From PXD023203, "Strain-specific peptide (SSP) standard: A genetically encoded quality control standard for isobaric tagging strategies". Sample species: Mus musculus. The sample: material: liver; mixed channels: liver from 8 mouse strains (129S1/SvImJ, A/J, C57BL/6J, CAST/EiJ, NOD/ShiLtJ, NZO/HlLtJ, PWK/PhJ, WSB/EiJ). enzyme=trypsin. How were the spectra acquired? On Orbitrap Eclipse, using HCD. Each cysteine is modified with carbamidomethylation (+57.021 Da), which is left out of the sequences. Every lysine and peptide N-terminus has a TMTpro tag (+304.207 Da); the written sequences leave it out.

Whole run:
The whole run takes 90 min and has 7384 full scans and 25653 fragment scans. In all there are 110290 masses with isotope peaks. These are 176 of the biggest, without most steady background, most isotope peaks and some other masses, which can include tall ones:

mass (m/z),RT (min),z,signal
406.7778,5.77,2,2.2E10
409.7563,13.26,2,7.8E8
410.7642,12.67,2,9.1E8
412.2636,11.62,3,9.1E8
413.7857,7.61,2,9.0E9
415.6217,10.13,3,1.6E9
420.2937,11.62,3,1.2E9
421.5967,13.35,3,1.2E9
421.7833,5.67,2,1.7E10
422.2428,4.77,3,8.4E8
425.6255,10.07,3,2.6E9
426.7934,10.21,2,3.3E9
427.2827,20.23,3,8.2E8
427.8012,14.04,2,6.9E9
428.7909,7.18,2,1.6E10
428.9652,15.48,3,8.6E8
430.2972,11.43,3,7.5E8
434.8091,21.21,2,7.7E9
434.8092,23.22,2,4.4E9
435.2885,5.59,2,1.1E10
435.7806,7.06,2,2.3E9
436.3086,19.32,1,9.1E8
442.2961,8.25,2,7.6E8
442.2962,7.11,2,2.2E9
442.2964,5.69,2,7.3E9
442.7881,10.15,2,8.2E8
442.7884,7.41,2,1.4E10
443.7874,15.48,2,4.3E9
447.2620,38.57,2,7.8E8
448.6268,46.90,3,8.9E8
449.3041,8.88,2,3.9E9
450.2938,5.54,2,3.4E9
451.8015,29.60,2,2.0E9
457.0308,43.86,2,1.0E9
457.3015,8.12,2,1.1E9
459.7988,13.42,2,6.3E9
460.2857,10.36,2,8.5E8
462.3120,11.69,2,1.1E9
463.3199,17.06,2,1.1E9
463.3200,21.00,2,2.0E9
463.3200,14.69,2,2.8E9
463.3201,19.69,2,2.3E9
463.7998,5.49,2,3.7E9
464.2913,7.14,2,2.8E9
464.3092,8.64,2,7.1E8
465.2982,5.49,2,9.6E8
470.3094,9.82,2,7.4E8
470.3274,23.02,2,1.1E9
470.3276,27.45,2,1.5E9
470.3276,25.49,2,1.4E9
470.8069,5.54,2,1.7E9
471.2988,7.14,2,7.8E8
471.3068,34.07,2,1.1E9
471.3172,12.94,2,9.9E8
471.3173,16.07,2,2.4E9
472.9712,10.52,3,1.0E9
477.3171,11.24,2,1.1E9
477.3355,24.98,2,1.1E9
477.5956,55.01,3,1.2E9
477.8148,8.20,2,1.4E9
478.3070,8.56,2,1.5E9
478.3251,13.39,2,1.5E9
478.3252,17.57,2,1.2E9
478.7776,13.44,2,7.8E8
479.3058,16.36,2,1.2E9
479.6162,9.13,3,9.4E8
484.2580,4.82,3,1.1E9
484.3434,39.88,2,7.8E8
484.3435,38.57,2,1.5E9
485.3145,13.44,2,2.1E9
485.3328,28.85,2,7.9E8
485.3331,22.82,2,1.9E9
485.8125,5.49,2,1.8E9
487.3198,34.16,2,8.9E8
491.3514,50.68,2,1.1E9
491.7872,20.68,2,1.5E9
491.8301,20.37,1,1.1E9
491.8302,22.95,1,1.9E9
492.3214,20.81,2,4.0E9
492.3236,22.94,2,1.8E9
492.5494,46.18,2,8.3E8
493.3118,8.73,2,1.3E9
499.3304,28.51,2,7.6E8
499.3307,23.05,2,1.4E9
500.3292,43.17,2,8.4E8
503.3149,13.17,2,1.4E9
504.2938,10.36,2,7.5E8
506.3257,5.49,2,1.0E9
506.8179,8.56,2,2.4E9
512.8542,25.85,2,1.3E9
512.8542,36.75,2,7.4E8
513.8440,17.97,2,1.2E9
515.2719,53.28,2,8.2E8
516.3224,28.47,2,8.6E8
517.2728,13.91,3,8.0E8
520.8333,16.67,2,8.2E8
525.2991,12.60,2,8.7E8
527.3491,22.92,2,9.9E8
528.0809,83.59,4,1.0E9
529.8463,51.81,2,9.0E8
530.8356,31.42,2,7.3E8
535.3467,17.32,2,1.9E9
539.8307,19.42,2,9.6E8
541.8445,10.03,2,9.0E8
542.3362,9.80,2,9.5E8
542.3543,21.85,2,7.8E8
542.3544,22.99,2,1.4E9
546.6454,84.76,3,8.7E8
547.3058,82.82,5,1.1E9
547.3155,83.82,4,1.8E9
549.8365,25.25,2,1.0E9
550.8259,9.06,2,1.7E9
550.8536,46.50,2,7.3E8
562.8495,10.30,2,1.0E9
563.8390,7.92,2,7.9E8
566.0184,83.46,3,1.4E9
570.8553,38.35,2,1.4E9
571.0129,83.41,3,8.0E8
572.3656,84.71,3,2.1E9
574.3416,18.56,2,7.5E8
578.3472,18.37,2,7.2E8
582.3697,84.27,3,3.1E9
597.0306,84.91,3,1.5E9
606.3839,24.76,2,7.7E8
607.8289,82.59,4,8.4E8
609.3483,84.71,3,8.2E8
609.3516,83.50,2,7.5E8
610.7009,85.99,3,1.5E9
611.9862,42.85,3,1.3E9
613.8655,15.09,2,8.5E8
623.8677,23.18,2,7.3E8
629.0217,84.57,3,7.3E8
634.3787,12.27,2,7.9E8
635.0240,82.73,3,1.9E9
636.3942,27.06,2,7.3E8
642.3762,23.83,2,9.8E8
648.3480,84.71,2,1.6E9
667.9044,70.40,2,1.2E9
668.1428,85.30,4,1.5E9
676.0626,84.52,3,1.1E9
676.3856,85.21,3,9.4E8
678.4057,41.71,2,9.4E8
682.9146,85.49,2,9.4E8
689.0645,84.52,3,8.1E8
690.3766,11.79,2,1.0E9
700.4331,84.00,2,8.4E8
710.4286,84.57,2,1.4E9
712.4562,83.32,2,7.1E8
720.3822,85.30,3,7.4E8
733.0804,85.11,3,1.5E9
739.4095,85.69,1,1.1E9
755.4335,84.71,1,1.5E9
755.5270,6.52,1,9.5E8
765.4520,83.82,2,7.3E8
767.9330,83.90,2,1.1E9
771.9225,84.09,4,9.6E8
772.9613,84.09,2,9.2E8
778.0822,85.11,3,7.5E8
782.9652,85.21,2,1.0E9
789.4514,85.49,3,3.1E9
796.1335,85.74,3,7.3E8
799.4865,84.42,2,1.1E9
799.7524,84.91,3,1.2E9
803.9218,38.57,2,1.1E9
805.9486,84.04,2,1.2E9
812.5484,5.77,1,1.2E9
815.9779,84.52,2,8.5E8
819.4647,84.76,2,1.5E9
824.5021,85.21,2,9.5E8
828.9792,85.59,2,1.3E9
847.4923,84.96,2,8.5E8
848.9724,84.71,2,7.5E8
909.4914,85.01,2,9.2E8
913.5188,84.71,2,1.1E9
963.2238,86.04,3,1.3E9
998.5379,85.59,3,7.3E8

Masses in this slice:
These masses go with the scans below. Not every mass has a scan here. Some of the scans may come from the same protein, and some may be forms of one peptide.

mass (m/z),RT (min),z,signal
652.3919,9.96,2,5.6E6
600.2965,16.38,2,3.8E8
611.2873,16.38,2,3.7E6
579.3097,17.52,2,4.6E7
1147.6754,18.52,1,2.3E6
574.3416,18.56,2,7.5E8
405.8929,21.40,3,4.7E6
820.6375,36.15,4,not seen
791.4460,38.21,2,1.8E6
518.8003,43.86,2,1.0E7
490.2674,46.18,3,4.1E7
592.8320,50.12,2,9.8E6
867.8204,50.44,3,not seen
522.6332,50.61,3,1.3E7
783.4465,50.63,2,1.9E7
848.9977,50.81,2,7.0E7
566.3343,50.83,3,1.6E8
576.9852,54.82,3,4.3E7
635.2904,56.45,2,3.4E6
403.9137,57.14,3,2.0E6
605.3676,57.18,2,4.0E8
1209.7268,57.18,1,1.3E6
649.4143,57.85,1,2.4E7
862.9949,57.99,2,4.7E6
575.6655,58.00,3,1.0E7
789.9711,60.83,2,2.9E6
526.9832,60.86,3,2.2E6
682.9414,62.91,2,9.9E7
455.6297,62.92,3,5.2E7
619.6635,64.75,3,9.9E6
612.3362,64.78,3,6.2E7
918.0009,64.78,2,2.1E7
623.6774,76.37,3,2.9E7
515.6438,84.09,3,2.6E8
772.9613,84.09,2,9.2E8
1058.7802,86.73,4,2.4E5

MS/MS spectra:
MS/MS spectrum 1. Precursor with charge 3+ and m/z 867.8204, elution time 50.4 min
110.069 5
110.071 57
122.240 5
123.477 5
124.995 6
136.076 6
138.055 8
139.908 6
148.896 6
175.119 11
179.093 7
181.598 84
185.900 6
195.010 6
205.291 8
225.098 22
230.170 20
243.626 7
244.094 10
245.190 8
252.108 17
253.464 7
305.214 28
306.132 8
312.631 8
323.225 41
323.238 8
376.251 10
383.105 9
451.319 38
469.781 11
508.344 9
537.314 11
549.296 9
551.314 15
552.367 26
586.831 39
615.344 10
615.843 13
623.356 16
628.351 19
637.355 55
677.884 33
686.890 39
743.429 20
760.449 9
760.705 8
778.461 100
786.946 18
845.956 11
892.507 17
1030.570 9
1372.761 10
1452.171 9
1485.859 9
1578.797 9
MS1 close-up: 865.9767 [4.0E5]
Putative peptide: none found

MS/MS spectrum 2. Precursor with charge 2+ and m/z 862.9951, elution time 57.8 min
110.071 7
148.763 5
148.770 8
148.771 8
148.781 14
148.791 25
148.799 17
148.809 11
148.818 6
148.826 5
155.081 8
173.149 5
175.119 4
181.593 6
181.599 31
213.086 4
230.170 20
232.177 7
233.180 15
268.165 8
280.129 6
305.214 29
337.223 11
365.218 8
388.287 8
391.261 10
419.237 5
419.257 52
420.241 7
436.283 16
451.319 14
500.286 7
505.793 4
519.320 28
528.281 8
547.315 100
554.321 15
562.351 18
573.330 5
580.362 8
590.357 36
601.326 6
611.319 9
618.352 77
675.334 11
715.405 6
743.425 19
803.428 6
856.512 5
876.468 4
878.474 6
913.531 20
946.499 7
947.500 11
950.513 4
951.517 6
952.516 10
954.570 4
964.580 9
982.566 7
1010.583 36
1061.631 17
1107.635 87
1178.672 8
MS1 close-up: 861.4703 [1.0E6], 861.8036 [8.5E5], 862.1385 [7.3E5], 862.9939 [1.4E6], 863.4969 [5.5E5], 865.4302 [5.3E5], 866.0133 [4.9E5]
Putative peptide: NQAPPGLYT(fo)K (confidence 0.90)
Protein: Argininosuccinate synthase (Ass1, P16460)
Peak annotations: 155.081 -> internal PG | 268.165 -> internal PGL | 305.214 -> tag ion | 365.218 -> internal PPGL | 391.261 -> a1 | 419.257 -> b1 | 451.319 -> y1 | 505.793 -> y6++ | 519.320 -> a2 | 528.281 -> internal PPGLY | 547.315 -> b2 | 554.321 -> y7++ | 562.351 -> y2-H2O | 580.362 -> y2 | 590.357 -> a3 | 601.326 -> b3-NH3 | 618.352 -> b3 | 715.405 -> b4 | 743.425 -> y3 | 856.512 -> y4 | 913.531 -> y5 | 954.570 -> a7 | 982.566 -> b7 | 1010.583 -> y6 | 1107.635 -> y7 | 1178.672 -> y8

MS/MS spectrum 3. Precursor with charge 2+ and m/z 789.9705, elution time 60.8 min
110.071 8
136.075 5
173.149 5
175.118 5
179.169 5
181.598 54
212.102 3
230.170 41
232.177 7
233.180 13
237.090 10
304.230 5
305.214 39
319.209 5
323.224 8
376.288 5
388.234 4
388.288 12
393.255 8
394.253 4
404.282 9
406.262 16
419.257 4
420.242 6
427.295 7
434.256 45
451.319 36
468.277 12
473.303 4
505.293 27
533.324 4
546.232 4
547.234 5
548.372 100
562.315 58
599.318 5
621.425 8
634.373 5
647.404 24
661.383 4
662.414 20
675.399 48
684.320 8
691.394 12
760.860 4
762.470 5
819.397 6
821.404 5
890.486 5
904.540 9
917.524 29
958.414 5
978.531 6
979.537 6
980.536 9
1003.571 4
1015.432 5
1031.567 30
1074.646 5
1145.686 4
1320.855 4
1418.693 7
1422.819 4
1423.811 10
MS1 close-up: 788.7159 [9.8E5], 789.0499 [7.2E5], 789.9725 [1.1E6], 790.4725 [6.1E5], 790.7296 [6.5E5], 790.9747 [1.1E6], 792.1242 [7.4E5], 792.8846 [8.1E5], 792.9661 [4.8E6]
Putative peptide: EAGILENPK (confidence 0.99)
Protein: Argininosuccinate synthase (Ass1, P16460)
Peak annotations: 212.102 -> internal NP | 305.214 -> tag ion | 406.262 -> a1 | 434.256 -> b1 | 451.319 -> y1 | 505.293 -> b2 | 548.372 -> y2 | 562.315 -> b3 | 647.404 -> a4 | 662.414 -> y3 | 675.399 -> b4 | 904.540 -> y5 | 917.524 -> b6 | 1003.571 -> a7 | 1031.567 -> b7 | 1074.646 -> y7 | 1145.686 -> y8

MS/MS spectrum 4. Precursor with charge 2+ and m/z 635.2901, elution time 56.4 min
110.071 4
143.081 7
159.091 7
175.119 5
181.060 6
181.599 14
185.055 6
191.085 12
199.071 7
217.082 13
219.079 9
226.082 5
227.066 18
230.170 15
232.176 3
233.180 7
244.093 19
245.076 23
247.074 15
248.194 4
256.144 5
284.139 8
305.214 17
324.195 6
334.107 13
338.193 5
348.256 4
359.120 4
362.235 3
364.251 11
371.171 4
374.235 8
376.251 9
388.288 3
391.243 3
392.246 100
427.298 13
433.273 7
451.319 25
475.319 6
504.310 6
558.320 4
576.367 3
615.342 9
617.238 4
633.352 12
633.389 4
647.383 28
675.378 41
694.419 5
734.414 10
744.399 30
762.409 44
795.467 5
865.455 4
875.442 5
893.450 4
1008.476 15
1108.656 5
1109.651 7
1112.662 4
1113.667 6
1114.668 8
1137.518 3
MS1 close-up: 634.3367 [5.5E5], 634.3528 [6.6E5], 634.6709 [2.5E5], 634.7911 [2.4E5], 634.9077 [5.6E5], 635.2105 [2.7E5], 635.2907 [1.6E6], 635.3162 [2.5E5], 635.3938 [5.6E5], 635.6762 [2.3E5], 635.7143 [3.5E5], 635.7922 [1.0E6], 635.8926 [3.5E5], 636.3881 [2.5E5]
Putative peptide: SPWSMDEN (confidence 0.99)
Protein: Argininosuccinate synthase (Ass1, P16460)
Peak annotations: 159.091 -> Imm-W | 191.085 -> internal SM-CO | 219.079 -> internal SM | 244.093 -> y2-H2O | 245.076 -> y2-NH3 | 247.074 -> internal MD | 256.144 -> internal PW-CO | 284.139 -> internal PW | 305.214 -> tag ion | 334.107 -> internal SMD | 359.120 -> y3-H2O | 364.251 -> a1 | 371.171 -> internal PWS | 392.246 -> b1 | 617.238 -> internal PWSMD | 647.383 -> a3 | 675.378 -> b3 | 734.414 -> a4 | 744.399 -> b4-H2O | 762.409 -> b4 | 865.455 -> a5 | 875.442 -> b5-H2O | 893.450 -> b5 | 1008.476 -> b6 | 1137.518 -> b7

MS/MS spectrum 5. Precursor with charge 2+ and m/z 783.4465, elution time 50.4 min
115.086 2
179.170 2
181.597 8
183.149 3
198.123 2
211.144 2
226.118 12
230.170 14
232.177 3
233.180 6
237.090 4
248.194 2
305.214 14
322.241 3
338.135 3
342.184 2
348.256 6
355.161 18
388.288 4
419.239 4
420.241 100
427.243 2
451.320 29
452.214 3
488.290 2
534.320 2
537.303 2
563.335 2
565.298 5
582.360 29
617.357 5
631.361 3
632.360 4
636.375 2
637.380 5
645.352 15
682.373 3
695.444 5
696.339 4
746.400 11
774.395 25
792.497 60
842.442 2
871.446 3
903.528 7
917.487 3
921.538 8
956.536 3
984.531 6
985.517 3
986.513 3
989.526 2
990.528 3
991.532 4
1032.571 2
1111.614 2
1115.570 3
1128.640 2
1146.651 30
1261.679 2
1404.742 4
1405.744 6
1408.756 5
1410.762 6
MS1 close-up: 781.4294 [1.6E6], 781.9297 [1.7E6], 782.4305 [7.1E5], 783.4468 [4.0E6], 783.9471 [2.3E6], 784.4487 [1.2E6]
Putative peptide: DPQEPIMK (confidence 0.99)
Protein: Delta-1-pyrroline-5-carboxylate dehydrogenase, mitochondrial (Aldh4a1, Q8CHT0)
Peak annotations: 183.149 -> internal PI-CO | 198.123 -> internal PQ-CO | 211.144 -> internal PI | 226.118 -> internal PQ | 305.214 -> tag ion | 342.184 -> internal PIM | 355.161 -> internal PQE | 420.241 -> b1 | 451.320 -> y1 | 452.214 -> internal PQEP | 565.298 -> internal PQEPI | 582.360 -> y2 | 617.357 -> a3 | 645.352 -> b3 | 695.444 -> y3 | 696.339 -> internal PQEPIM | 746.400 -> a4 | 774.395 -> b4 | 792.497 -> y4 | 871.446 -> b5 | 903.528 -> y5-H2O | 921.538 -> y5 | 956.536 -> a6 | 984.531 -> b6 | 1032.571 -> y6-NH3 | 1115.570 -> b7 | 1128.640 -> y7-H2O | 1146.651 -> y7

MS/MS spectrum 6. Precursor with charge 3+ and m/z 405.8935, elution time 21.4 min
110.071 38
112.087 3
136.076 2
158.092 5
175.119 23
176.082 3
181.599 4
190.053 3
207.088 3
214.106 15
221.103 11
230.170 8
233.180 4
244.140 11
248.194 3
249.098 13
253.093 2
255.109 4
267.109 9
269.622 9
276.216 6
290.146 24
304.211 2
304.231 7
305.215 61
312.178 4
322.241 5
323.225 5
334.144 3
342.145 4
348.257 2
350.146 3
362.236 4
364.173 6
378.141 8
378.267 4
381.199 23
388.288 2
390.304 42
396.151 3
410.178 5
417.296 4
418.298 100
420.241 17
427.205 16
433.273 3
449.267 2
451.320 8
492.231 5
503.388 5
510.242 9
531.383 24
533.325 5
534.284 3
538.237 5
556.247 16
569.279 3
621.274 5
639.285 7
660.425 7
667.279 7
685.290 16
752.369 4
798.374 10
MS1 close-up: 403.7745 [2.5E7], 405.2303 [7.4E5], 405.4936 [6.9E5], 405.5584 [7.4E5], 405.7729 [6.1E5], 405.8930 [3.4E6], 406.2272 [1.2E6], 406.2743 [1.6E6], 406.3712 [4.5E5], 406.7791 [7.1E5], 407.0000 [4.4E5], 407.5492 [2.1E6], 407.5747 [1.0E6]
Putative peptide: LLEEHS(fo)R (confidence 0.90)
Protein: Delta-1-pyrroline-5-carboxylate dehydrogenase, mitochondrial (Aldh4a1, Q8CHT0) (or a close relative)
Peak annotations: 110.071 -> Imm-H | 112.087 -> Imm-R-NH3 | 158.092 -> y1-NH3 | 175.119 -> y1 | 214.106 -> y3++ | 249.098 -> internal EH-H2O | 253.093 -> internal HS(fo) | 267.109 -> internal EH | 269.622 -> y4-H2O++ | 290.146 -> y2 | 305.215 -> tag ion | 334.144 -> y5-H2O++ | 378.141 -> internal EEH-H2O | 390.304 -> a1 | 396.151 -> internal EEH | 410.178 -> y3-NH3 | 418.298 -> b1 | 427.205 -> y3 | 503.388 -> a2 | 531.383 -> b2 | 538.237 -> y4-H2O | 556.247 -> y4 | 660.425 -> b3 | 667.279 -> y5-H2O | 685.290 -> y5 | 798.374 -> y6

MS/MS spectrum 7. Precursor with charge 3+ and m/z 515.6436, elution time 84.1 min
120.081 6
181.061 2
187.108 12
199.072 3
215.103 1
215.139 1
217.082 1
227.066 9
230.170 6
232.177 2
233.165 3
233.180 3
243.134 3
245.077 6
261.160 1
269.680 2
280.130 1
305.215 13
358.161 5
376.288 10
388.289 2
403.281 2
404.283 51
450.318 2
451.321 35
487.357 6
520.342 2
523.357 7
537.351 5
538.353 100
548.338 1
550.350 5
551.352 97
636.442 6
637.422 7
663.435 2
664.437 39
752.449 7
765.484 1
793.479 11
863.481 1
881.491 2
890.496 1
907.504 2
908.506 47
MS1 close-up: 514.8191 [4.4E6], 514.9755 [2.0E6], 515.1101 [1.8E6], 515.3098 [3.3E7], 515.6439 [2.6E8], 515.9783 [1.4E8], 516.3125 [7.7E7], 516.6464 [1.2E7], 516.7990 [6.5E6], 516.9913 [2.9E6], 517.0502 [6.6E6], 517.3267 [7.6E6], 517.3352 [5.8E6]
Putative peptide: VFIEDVSK (confidence 0.99)
Protein: Argininosuccinate synthase (Ass1, P16460)
Peak annotations: 120.081 -> Imm-F | 187.108 -> internal VS | 215.103 -> internal DV | 215.139 -> internal IE-CO | 217.082 -> internal ED-CO | 227.066 -> internal ED-H2O | 233.165 -> internal FI-CO | 243.134 -> internal IE | 245.077 -> internal ED | 261.160 -> internal FI | 269.680 -> y2++ | 305.215 -> tag ion | 358.161 -> internal IED | 376.288 -> a1 | 404.283 -> b1 | 451.321 -> y1 | 520.342 -> y2-H2O | 523.357 -> a2 | 538.353 -> y2 | 551.352 -> b2 | 636.442 -> a3 | 637.422 -> y3 | 664.437 -> b3 | 752.449 -> y4 | 765.484 -> a4 | 793.479 -> b4 | 863.481 -> y5-H2O | 881.491 -> y5 | 890.496 -> b5-H2O | 908.506 -> b5

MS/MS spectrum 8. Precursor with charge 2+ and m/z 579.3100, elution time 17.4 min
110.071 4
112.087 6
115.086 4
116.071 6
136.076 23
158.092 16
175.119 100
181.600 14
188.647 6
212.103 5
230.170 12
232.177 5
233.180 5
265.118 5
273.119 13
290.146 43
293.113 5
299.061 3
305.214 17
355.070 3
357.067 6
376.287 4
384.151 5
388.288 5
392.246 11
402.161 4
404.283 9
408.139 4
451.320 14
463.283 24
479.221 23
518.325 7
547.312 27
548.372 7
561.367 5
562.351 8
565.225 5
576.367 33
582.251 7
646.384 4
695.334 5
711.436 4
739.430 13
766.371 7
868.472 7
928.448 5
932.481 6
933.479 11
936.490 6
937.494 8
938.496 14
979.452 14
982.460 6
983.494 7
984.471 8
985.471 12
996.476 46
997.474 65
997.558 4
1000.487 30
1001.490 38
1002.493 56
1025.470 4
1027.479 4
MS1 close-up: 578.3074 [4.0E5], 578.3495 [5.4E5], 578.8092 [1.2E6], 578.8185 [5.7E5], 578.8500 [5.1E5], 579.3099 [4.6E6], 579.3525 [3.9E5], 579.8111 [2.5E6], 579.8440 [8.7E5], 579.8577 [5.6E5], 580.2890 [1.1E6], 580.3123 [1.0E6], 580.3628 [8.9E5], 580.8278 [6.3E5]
Putative peptide: SALYEDR (confidence 0.99)
Protein: Argininosuccinate synthase (Ass1, P16460)
Peak annotations: 112.087 -> Imm-R-NH3 | 136.076 -> Imm-Y | 158.092 -> y1-NH3 | 175.119 -> y1 | 273.119 -> y2-NH3 | 290.146 -> y2 | 305.214 -> tag ion | 392.246 -> b1 | 402.161 -> y3-NH3 | 408.139 -> internal YED | 463.283 -> b2 | 548.372 -> a3 | 565.225 -> y4-NH3 | 576.367 -> b3 | 582.251 -> y4 | 695.334 -> y5 | 711.436 -> a4 | 739.430 -> b4 | 766.371 -> y6 | 868.472 -> b5 | 983.494 -> b6

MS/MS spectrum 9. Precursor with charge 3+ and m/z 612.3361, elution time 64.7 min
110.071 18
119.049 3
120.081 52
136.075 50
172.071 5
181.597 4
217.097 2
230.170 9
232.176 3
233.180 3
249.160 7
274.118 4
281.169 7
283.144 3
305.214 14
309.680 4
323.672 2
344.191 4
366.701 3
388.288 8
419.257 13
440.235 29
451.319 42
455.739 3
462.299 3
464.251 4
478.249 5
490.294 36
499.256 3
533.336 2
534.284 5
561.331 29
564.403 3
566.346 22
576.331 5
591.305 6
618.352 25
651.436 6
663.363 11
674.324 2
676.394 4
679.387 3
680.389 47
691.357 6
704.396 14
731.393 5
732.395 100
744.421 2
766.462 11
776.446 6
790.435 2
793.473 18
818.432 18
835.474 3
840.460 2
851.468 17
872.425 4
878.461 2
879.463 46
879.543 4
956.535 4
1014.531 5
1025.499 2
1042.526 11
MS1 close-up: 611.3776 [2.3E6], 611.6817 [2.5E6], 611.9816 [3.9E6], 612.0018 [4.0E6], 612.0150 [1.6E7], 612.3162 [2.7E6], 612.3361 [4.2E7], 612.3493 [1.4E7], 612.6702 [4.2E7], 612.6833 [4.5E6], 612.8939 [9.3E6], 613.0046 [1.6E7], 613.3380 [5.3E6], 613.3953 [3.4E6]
Putative peptide: NAAGNFYINDK (confidence 0.99)
Protein: Delta-1-pyrroline-5-carboxylate dehydrogenase, mitochondrial (Aldh4a1, Q8CHT0)
Peak annotations: 120.081 -> Imm-F | 136.075 -> Imm-Y | 172.071 -> internal GN | 305.214 -> tag ion | 419.257 -> b1 | 451.319 -> y1 | 462.299 -> a2 | 490.294 -> b2 | 533.336 -> a3 | 561.331 -> b3 | 566.346 -> y2 | 618.352 -> b4 | 663.363 -> y3-NH3 | 680.389 -> y3 | 704.396 -> a5 | 732.395 -> b5 | 776.446 -> y4-NH3 | 793.473 -> y4 | 851.468 -> a6 | 879.463 -> b6 | 956.535 -> y5 | 1014.531 -> a7 | 1025.499 -> b7-NH3 | 1042.526 -> b7

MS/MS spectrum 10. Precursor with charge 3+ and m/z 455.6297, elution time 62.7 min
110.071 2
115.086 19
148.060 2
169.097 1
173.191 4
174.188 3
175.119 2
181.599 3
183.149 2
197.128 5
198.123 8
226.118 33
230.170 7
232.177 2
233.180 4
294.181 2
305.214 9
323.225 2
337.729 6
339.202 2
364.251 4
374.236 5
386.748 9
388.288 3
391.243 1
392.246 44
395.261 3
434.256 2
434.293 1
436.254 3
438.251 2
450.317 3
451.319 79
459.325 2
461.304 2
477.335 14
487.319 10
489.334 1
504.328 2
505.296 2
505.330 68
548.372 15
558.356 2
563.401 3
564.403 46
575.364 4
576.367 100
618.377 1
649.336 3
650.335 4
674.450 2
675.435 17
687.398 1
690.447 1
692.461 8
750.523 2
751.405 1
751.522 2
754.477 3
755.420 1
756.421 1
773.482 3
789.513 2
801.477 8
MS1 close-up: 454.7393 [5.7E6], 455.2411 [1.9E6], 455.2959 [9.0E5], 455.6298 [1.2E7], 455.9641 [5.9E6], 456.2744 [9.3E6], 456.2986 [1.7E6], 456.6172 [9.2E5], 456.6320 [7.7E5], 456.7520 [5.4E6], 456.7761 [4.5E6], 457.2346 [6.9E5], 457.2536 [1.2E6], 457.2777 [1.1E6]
Putative peptide: SLAPQIK (confidence 0.99)
Protein: Argininosuccinate synthase (Ass1, P16460)
Peak annotations: 169.097 -> internal AP | 198.123 -> internal PQ-CO | 226.118 -> internal PQ | 305.214 -> tag ion | 339.202 -> internal PQI | 364.251 -> a1 | 386.748 -> y4-NH3++ | 392.246 -> b1 | 395.261 -> y4++ | 434.293 -> y1-NH3 | 451.319 -> y1 | 477.335 -> a2 | 487.319 -> y6++ | 505.330 -> b2 | 548.372 -> a3 | 558.356 -> b3-H2O | 564.403 -> y2 | 576.367 -> b3 | 674.450 -> y3-H2O | 675.435 -> y3-NH3 | 692.461 -> y3 | 773.482 -> a5 | 789.513 -> y4 | 801.477 -> b5

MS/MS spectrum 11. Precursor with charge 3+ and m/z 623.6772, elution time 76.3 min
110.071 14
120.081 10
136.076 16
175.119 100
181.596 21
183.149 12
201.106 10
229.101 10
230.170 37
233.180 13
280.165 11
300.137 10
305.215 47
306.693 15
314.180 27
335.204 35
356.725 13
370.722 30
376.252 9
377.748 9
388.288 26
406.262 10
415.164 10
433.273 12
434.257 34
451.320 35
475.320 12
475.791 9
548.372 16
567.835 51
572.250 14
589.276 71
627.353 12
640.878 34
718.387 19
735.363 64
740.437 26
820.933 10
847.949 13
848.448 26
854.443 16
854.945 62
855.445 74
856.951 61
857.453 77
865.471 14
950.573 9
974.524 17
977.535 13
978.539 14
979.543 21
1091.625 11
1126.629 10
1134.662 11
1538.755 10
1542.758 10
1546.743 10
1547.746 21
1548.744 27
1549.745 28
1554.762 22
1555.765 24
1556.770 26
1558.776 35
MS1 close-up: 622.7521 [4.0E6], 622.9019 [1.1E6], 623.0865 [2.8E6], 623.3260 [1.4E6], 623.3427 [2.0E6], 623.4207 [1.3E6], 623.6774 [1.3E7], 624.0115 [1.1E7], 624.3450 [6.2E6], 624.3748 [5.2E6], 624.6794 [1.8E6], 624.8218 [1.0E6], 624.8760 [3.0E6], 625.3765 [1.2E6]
Putative peptide: EWDLKPMADR (confidence 0.99)
Protein: Delta-1-pyrroline-5-carboxylate dehydrogenase, mitochondrial (Aldh4a1, Q8CHT0)
Peak annotations: 175.119 -> y1 | 300.137 -> internal PMA | 305.215 -> tag ion | 406.262 -> a1 | 415.164 -> internal PMAD | 434.257 -> b1 | 567.835 -> y7++ | 572.250 -> y5-NH3 | 589.276 -> y5 | 640.878 -> b5++ | 718.387 -> y9++ | 735.363 -> b3 | 847.949 -> b9++ | 848.448 -> b4 | 1134.662 -> y7

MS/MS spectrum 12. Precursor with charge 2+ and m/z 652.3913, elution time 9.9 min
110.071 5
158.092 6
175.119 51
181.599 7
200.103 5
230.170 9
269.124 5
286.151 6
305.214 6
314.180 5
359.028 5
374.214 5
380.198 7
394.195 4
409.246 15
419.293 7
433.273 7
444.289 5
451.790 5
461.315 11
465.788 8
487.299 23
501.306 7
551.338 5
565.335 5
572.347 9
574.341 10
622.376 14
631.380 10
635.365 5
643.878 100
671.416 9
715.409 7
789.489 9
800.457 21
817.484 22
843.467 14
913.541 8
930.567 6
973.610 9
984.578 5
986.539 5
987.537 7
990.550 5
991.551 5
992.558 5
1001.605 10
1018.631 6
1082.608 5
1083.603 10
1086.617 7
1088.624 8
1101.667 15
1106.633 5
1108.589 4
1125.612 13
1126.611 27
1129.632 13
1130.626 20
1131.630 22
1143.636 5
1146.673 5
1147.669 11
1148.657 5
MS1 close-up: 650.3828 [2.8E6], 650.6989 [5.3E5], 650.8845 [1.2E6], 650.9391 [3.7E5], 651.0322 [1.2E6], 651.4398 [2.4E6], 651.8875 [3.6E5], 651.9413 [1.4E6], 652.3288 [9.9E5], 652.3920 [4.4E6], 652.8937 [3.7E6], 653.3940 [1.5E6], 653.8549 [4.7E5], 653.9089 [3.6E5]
Putative peptide: RQVEIAQR (confidence 0.99)
Protein: Argininosuccinate synthase (Ass1, P16460)
Peak annotations: 158.092 -> y1-NH3 | 175.119 -> y1 | 200.103 -> internal AQ | 286.151 -> y2-NH3 | 305.214 -> tag ion | 374.214 -> y3 | 409.246 -> b4++ | 461.315 -> b1 | 465.788 -> b5++ | 487.299 -> y4 | 501.306 -> b6++ | 565.335 -> b7++ | 572.347 -> b2-NH3 | 643.878 -> precursor-NH3++ | 671.416 -> b3-NH3 | 715.409 -> y6 | 789.489 -> a4 | 800.457 -> b4-NH3 | 817.484 -> b4 | 843.467 -> y7 | 913.541 -> b5-NH3 | 930.567 -> b5 | 973.610 -> a6 | 984.578 -> b6-NH3 | 1001.605 -> b6

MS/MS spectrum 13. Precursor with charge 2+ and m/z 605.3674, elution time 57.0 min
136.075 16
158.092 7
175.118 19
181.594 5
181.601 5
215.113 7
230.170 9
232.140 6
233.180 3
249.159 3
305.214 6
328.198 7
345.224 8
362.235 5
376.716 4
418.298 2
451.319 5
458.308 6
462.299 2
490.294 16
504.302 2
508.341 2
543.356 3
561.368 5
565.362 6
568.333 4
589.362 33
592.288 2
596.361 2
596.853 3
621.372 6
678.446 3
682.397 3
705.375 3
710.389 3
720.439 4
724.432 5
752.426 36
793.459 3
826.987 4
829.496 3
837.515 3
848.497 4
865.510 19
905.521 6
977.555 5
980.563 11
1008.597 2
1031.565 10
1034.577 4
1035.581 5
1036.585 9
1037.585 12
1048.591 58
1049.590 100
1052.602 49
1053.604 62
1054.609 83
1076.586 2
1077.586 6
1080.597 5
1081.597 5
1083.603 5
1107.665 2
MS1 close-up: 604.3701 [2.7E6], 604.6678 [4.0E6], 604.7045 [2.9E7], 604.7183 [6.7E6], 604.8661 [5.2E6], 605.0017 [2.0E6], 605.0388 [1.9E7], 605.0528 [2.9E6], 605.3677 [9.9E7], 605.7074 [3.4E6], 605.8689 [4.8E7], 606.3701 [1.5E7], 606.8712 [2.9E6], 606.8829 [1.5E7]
Putative peptide: GQVYILGR (confidence 0.99)
Protein: Argininosuccinate synthase (Ass1, P16460)
Peak annotations: 136.075 -> Imm-Y | 158.092 -> y1-NH3 | 175.118 -> y1 | 215.113 -> y2-NH3 | 232.140 -> y2 | 305.214 -> tag ion | 328.198 -> y3-NH3 | 345.224 -> y3 | 362.235 -> b1 | 458.308 -> y4 | 462.299 -> a2 | 490.294 -> b2 | 561.368 -> a3 | 589.362 -> b3 | 596.361 -> precursor-H2O++ | 596.853 -> precursor-NH3++ | 621.372 -> y5 | 720.439 -> y6 | 724.432 -> a4 | 752.426 -> b4 | 837.515 -> a5 | 848.497 -> y7 | 865.510 -> b5

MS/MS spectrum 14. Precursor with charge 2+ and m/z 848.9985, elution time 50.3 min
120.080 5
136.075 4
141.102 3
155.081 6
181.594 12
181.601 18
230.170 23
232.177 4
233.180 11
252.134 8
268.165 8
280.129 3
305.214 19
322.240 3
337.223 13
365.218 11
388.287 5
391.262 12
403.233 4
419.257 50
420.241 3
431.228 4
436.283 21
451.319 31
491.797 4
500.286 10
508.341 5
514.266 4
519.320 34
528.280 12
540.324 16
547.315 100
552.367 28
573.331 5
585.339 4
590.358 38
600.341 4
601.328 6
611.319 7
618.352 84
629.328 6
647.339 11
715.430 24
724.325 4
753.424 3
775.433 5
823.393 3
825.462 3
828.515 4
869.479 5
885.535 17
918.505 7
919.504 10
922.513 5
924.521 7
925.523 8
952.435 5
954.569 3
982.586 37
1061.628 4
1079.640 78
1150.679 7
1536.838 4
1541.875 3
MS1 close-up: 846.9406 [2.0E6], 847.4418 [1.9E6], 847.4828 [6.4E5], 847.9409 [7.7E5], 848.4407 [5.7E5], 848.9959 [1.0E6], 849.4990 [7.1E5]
Relative to scan 2, the neutral mass is about 27.99 Da lighter. Recurring here: that scan's b1, b2, b3 and y1. Moved by the same mass: scan 2's y2 to 552.367, y3 to 715.430, y4 to 828.515, y5 to 885.535, y6 to 982.586.
Putative peptide: NQAPPGLYTK (confidence 0.99)
Protein: Argininosuccinate synthase (Ass1, P16460)
Peak annotations: 136.075 -> Imm-Y | 155.081 -> internal PG | 252.134 -> internal PPG | 268.165 -> internal PGL | 305.214 -> tag ion | 365.218 -> internal PPGL | 391.262 -> a1 | 419.257 -> b1 | 431.228 -> internal PGLY | 451.319 -> y1 | 491.797 -> y6++ | 519.320 -> a2 | 528.280 -> internal PPGLY | 540.324 -> y7++ | 547.315 -> b2 | 552.367 -> y2 | 590.358 -> a3 | 600.341 -> b3-H2O | 601.328 -> b3-NH3 | 618.352 -> b3 | 629.328 -> internal PPGLYT | 715.430 -> y3 | 828.515 -> y4 | 869.479 -> b6 | 885.535 -> y5 | 982.586 -> y6 | 1061.628 -> y7-H2O | 1079.640 -> y7 | 1150.679 -> y8

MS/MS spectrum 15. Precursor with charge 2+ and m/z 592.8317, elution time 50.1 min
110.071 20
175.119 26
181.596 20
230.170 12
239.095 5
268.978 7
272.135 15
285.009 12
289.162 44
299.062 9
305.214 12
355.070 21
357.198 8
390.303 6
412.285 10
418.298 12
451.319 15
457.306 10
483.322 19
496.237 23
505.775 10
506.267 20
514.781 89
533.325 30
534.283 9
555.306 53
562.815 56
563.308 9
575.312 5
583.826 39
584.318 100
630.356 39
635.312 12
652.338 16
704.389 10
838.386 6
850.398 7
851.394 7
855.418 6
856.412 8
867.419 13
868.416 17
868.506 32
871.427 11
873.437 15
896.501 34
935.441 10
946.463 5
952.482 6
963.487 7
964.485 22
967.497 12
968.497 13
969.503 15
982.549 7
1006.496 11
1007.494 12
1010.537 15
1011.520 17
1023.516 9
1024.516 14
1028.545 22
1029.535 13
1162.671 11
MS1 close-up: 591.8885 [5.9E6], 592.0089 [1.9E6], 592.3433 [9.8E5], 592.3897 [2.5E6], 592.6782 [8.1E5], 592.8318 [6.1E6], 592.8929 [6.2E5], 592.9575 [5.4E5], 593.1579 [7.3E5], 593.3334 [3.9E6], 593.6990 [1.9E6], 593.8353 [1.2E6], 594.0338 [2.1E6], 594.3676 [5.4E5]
Putative peptide: IDIVENR and a sodium ion in place of a proton (+21.982 Da), position not fixed by the fragments (confidence 0.90)
Protein: Argininosuccinate synthase (Ass1, P16460)
Peak annotations: 175.119 -> y1 | 272.135 -> y2-NH3 | 289.162 -> y2 | 305.214 -> tag ion | 390.303 -> a1 | 418.298 -> b1 | 555.306 -> b2 | 583.826 -> precursor-H2O++ | 584.318 -> precursor-NH3++ | 630.356 -> y5 | 868.506 -> a5 | 896.501 -> b5 | 982.549 -> a6 | 1010.537 -> b6

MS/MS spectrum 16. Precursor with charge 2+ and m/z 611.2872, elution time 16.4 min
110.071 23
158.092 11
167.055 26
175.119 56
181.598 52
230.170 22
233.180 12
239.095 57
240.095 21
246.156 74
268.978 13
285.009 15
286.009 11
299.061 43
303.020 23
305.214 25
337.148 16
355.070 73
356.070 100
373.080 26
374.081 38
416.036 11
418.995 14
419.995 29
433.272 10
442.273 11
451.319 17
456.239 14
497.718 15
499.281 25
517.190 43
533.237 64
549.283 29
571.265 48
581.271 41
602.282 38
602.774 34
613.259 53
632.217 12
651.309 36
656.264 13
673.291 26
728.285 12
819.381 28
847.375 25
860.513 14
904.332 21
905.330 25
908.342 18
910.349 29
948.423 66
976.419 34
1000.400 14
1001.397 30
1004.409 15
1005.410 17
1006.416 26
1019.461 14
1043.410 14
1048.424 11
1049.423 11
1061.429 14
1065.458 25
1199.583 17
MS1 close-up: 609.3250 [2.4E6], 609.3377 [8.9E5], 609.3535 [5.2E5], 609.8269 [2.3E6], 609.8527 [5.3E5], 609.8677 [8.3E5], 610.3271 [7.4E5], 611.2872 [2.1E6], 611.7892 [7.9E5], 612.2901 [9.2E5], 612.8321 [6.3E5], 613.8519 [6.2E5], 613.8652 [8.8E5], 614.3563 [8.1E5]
Putative peptide: EDFEEAR with a sodium ion in place of a proton (+21.982 Da) (unlocalised) (confidence 0.90)
Protein: Argininosuccinate synthase (Ass1, P16460)
Peak annotations: 158.092 -> y1-NH3 | 175.119 -> y1 | 246.156 -> y2 | 305.214 -> tag ion | 571.265 -> b2 | 602.282 -> precursor-H2O++ | 602.774 -> precursor-NH3++ | 651.309 -> y5 | 819.381 -> a4 | 847.375 -> b4 | 948.423 -> a5 | 976.419 -> b5

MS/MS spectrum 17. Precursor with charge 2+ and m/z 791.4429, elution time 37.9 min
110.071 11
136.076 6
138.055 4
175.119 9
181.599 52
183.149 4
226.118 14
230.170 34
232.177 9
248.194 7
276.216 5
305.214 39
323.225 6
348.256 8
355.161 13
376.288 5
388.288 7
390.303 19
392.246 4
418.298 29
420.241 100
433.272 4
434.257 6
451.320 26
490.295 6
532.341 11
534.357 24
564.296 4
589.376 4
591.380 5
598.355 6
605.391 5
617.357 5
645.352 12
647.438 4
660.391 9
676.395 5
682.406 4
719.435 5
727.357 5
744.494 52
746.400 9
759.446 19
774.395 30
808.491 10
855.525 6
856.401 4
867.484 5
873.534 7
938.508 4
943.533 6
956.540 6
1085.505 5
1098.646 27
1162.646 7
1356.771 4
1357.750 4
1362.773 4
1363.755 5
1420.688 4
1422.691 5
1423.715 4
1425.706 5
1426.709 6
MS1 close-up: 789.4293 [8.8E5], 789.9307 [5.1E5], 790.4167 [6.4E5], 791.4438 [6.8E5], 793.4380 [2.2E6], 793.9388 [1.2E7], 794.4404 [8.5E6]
Relative to scan 5, the neutral mass is about 15.99 Da heavier. Shared peaks include scan 5's b1, b3, b4 and y1. Moved by the same mass: scan 5's y2 to 598.355, y4 to 808.491, y7 to 1162.646.
Putative peptide: DPQEPIM(ox)K (confidence 0.95)
Protein: Delta-1-pyrroline-5-carboxylate dehydrogenase, mitochondrial (Aldh4a1, Q8CHT0)
Peak annotations: 305.214 -> tag ion | 355.161 -> internal PQE | 392.246 -> a1 | 420.241 -> b1 | 451.320 -> y1 | 534.357 -> y2-CH4SO | 598.355 -> y2 | 617.357 -> a3 | 645.352 -> b3 | 647.438 -> y3-CH4SO | 744.494 -> y4-CH4SO | 746.400 -> a4 | 759.446 -> precursor-CH4SO++ | 774.395 -> b4 | 808.491 -> y4 | 873.534 -> y5-CH4SO | 1098.646 -> y7-CH4SO | 1162.646 -> y7

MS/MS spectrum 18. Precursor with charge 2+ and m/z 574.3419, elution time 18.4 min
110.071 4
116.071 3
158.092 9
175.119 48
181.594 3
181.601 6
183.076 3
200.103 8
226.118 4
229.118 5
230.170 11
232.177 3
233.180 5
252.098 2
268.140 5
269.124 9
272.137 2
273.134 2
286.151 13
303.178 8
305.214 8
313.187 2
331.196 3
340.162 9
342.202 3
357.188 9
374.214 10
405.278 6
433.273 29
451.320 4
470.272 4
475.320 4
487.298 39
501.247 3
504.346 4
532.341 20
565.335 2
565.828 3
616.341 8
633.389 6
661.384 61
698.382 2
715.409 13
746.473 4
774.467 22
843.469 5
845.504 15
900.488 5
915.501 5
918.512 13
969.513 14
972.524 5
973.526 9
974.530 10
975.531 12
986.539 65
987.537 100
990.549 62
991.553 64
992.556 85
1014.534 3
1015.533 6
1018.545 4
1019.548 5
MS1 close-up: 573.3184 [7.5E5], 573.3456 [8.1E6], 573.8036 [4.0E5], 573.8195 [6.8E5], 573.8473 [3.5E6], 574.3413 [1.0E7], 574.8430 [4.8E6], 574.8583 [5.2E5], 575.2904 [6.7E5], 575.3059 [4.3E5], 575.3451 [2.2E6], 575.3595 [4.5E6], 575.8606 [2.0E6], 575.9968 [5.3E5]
Against scan 12, this peptide measures about 156.10 Da lighter. The peaks in common include scan 12's y1, y3, y4 and y6. Moved by the same mass: scan 12's b4 to 661.384 (b3 here), b5 to 774.467 (b4 here), b6 to 845.504 (b5 here).
Putative peptide: QVEIAQR (confidence 0.99)
Protein: Argininosuccinate synthase (Ass1, P16460)
Peak annotations: 158.092 -> y1-NH3 | 175.119 -> y1 | 286.151 -> y2-NH3 | 303.178 -> y2 | 305.214 -> tag ion | 313.187 -> internal IAQ | 342.202 -> internal VEI | 357.188 -> y3-NH3 | 374.214 -> y3 | 405.278 -> a1 | 433.273 -> b1 | 470.272 -> y4-NH3 | 487.298 -> y4 | 504.346 -> a2 | 532.341 -> b2 | 565.335 -> precursor-H2O++ | 565.828 -> precursor-NH3++ | 616.341 -> y5 | 633.389 -> a3 | 661.384 -> b3 | 698.382 -> y6-NH3 | 715.409 -> y6 | 746.473 -> a4 | 774.467 -> b4 | 845.504 -> b5

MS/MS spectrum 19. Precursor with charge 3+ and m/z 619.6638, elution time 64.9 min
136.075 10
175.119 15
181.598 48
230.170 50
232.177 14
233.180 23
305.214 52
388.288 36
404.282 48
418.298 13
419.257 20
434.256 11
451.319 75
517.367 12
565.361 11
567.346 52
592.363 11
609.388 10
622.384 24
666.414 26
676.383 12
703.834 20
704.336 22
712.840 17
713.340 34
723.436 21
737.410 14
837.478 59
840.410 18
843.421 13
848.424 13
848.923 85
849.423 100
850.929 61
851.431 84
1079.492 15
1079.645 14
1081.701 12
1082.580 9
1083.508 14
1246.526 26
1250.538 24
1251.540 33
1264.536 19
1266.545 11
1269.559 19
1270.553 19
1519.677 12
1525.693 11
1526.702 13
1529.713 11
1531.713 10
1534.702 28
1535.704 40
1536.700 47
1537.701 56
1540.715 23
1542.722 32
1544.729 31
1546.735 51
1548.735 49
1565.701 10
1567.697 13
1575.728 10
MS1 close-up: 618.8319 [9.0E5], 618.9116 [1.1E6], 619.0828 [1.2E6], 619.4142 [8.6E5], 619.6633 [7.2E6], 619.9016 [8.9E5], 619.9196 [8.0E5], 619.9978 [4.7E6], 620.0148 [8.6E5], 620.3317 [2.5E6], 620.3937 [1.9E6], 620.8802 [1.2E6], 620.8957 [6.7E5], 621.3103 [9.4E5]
Putative peptide: not identified

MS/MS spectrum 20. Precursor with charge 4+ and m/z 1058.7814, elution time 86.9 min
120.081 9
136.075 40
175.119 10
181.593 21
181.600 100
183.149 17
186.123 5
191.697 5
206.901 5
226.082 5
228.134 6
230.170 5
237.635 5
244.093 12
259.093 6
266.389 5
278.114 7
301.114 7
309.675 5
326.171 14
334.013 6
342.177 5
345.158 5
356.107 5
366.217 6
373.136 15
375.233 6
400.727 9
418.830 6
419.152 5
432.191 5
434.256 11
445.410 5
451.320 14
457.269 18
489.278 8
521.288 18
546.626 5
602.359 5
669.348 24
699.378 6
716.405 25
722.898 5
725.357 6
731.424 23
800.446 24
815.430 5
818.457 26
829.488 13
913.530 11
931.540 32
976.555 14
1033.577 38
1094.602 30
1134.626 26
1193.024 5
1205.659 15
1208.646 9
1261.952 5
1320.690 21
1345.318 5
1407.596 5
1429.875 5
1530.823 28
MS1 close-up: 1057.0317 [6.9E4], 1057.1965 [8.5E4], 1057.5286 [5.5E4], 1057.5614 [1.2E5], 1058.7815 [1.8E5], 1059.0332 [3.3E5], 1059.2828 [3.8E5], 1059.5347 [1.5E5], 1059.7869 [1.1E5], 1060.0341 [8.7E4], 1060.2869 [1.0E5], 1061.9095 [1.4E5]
Putative peptide: ESPLSLYNEELVSMNVQGDYEPIDATGFININSLR (confidence 0.99)
Protein: Argininosuccinate synthase (Ass1, P16460)
Peak annotations: 120.081 -> Imm-F | 136.075 -> Imm-Y | 175.119 -> y1 | 226.082 -> internal NE-H2O | 228.134 -> internal VQ | 244.093 -> internal NE | 259.093 -> internal EE | 278.114 -> internal YN | 301.114 -> internal QGD | 326.171 -> internal PID | 342.177 -> internal NVQ | 345.158 -> internal MNV | 373.136 -> internal NEE | 375.233 -> y3 | 432.191 -> internal VSMN | 434.256 -> b1 | 489.278 -> y4 | 521.288 -> b2 | 602.359 -> y5 | 699.378 -> y6-NH3 | 716.405 -> y6 | 731.424 -> b4 | 800.446 -> b5-H2O | 818.457 -> b5 | 829.488 -> y7 | 913.530 -> b6-H2O | 931.540 -> b6 | 976.555 -> y8 | 1033.577 -> y9 | 1094.602 -> b7 | 1134.626 -> y10 | 1205.659 -> y11 | 1208.646 -> b8 | 1320.690 -> y12 | 1530.823 -> y14

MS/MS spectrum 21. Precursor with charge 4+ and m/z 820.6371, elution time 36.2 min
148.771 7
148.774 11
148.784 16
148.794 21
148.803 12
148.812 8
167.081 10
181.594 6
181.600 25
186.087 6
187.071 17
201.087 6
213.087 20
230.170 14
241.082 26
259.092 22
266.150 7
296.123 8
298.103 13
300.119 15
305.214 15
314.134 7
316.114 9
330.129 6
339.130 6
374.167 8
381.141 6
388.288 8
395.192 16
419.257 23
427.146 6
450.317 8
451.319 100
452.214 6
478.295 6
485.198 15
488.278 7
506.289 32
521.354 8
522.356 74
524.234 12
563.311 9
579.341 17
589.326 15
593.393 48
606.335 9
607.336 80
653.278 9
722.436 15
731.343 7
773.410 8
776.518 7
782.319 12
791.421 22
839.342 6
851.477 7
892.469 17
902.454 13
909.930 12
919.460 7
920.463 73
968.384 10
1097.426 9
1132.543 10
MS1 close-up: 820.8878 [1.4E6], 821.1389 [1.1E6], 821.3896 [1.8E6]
Putative peptide: NSTPSEPDSGQGPPAEEEEGEEEAAK (confidence 0.90)
Protein: Hepatoma-derived growth factor (Hdgf, P51859)
Peak annotations: 186.087 -> internal GQ | 187.071 -> internal EG | 201.087 -> internal AE | 213.087 -> internal PD | 241.082 -> internal EE-H2O | 259.092 -> internal EE | 266.150 -> internal PPA | 296.123 -> internal PSE-H2O | 298.103 -> internal EEG-H2O | 300.119 -> internal PDS | 305.214 -> tag ion | 314.134 -> internal PSE | 316.114 -> internal EEG | 330.129 -> internal AEE | 395.192 -> internal PPAE | 419.257 -> b1 | 451.319 -> y1 | 478.295 -> a2 | 485.198 -> internal PDSGQ | 488.278 -> b2-H2O | 506.289 -> b2 | 522.356 -> y2 | 524.234 -> internal PPAEE | 579.341 -> a3 | 589.326 -> b3-H2O | 593.393 -> y3 | 607.336 -> b3 | 653.278 -> internal PPAEEE | 722.436 -> y4 | 773.410 -> b5-H2O | 791.421 -> b5 | 851.477 -> y5 | 892.469 -> a6 | 902.454 -> b6-H2O | 909.930 -> y14++ | 920.463 -> b6 | 1132.543 -> b8

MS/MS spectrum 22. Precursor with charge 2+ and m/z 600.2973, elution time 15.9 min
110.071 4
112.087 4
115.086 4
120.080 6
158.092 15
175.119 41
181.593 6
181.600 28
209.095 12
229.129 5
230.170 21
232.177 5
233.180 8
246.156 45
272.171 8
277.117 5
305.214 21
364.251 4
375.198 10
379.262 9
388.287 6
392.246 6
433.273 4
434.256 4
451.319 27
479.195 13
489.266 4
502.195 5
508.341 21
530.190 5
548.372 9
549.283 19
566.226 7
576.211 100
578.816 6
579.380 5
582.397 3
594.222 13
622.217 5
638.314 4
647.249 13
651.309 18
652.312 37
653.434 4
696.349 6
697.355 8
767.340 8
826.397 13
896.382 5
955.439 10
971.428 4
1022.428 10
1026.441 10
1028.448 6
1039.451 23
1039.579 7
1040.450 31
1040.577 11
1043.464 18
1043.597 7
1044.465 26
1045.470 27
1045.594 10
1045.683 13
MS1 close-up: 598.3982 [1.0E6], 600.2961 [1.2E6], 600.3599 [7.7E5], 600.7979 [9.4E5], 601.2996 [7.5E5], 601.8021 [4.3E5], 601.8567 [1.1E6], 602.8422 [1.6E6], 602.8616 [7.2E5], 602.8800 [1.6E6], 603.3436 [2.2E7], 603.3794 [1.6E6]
Against scan 16, the neutral mass is about 21.98 Da lighter. Shared peaks include that scan's y1, y2 and y5. Shifted by that mass: that scan's b2 to 549.283.
Putative peptide: EDFEEAR (confidence 0.99)
Protein: Argininosuccinate synthase (Ass1, P16460)
Peak annotations: 112.087 -> Imm-R-NH3 | 120.080 -> Imm-F | 158.092 -> y1-NH3 | 175.119 -> y1 | 229.129 -> y2-NH3 | 246.156 -> y2 | 305.214 -> tag ion | 375.198 -> y3 | 434.256 -> b1 | 549.283 -> b2 | 651.309 -> y5 | 696.349 -> b3

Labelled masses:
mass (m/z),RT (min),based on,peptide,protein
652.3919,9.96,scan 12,RQVEIAQR,Ass1
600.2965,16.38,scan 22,EDFEEAR,Ass1
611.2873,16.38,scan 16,"EDFEEAR, carrying a sodium ion in place of a proton (+21.982 Da) at an undetermined site",Ass1
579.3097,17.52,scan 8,SALYEDR,Ass1
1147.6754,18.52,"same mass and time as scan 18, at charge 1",QVEIAQR,Ass1
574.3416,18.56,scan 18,QVEIAQR,Ass1
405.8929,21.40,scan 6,LLEEHS(fo)R,Aldh4a1 (or a close relative)
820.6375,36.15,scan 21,NSTPSEPDSGQGPPAEEEEGEEEAAK,Hdgf
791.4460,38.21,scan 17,DPQEPIM(ox)K,Aldh4a1
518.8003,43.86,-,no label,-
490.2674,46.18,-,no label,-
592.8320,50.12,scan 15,"IDIVENR, carrying a sodium ion in place of a proton (+21.982 Da) at an undetermined site",Ass1
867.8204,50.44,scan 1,no label,-
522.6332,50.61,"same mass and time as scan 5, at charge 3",DPQEPIMK,Aldh4a1
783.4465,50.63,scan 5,DPQEPIMK,Aldh4a1
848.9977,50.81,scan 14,NQAPPGLYTK,Ass1
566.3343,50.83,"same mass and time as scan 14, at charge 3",NQAPPGLYTK,Ass1
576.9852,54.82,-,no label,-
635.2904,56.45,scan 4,SPWSMDEN,Ass1
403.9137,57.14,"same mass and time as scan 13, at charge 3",GQVYILGR,Ass1
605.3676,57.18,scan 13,GQVYILGR,Ass1
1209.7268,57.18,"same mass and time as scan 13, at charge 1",GQVYILGR,Ass1
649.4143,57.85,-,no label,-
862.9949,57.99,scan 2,NQAPPGLYT(fo)K,Ass1
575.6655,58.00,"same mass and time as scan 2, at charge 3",NQAPPGLYT(fo)K,Ass1
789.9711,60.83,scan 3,EAGILENPK,Ass1
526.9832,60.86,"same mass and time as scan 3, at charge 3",EAGILENPK,Ass1
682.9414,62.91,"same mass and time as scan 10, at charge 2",SLAPQIK,Ass1
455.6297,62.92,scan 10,SLAPQIK,Ass1
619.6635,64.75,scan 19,no label,-
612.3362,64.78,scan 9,NAAGNFYINDK,Aldh4a1
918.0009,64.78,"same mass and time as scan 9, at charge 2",NAAGNFYINDK,Aldh4a1
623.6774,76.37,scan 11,EWDLKPMADR,Aldh4a1
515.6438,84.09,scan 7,VFIEDVSK,Ass1
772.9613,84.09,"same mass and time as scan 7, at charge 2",VFIEDVSK,Ass1
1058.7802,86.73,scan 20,ESPLSLYNEELVSMNVQGDYEPIDATGFININSLR,Ass1

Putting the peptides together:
- Scans 2, 3, 4, 7, 8, 10, 12, 13, 14, 15, 16, 18, 20 and 22: 12 peptides of Argininosuccinate synthase (Ass1, P16460). These scans cover residues 42-48, 59-66, 80-86, 101-108, 134-140, 177-184, 191-209, 266-272 and 356-398 of its 412 residues.
- Scans 5, 6, 9, 11 and 17: 4 peptides of Delta-1-pyrroline-5-carboxylate dehydrogenase, mitochondrial (Aldh4a1, Q8CHT0). These scans cover residues 114-123, 367-373, 437-444 and 498-508 of its 562 residues. 1 of the peptides could also come from a close relative.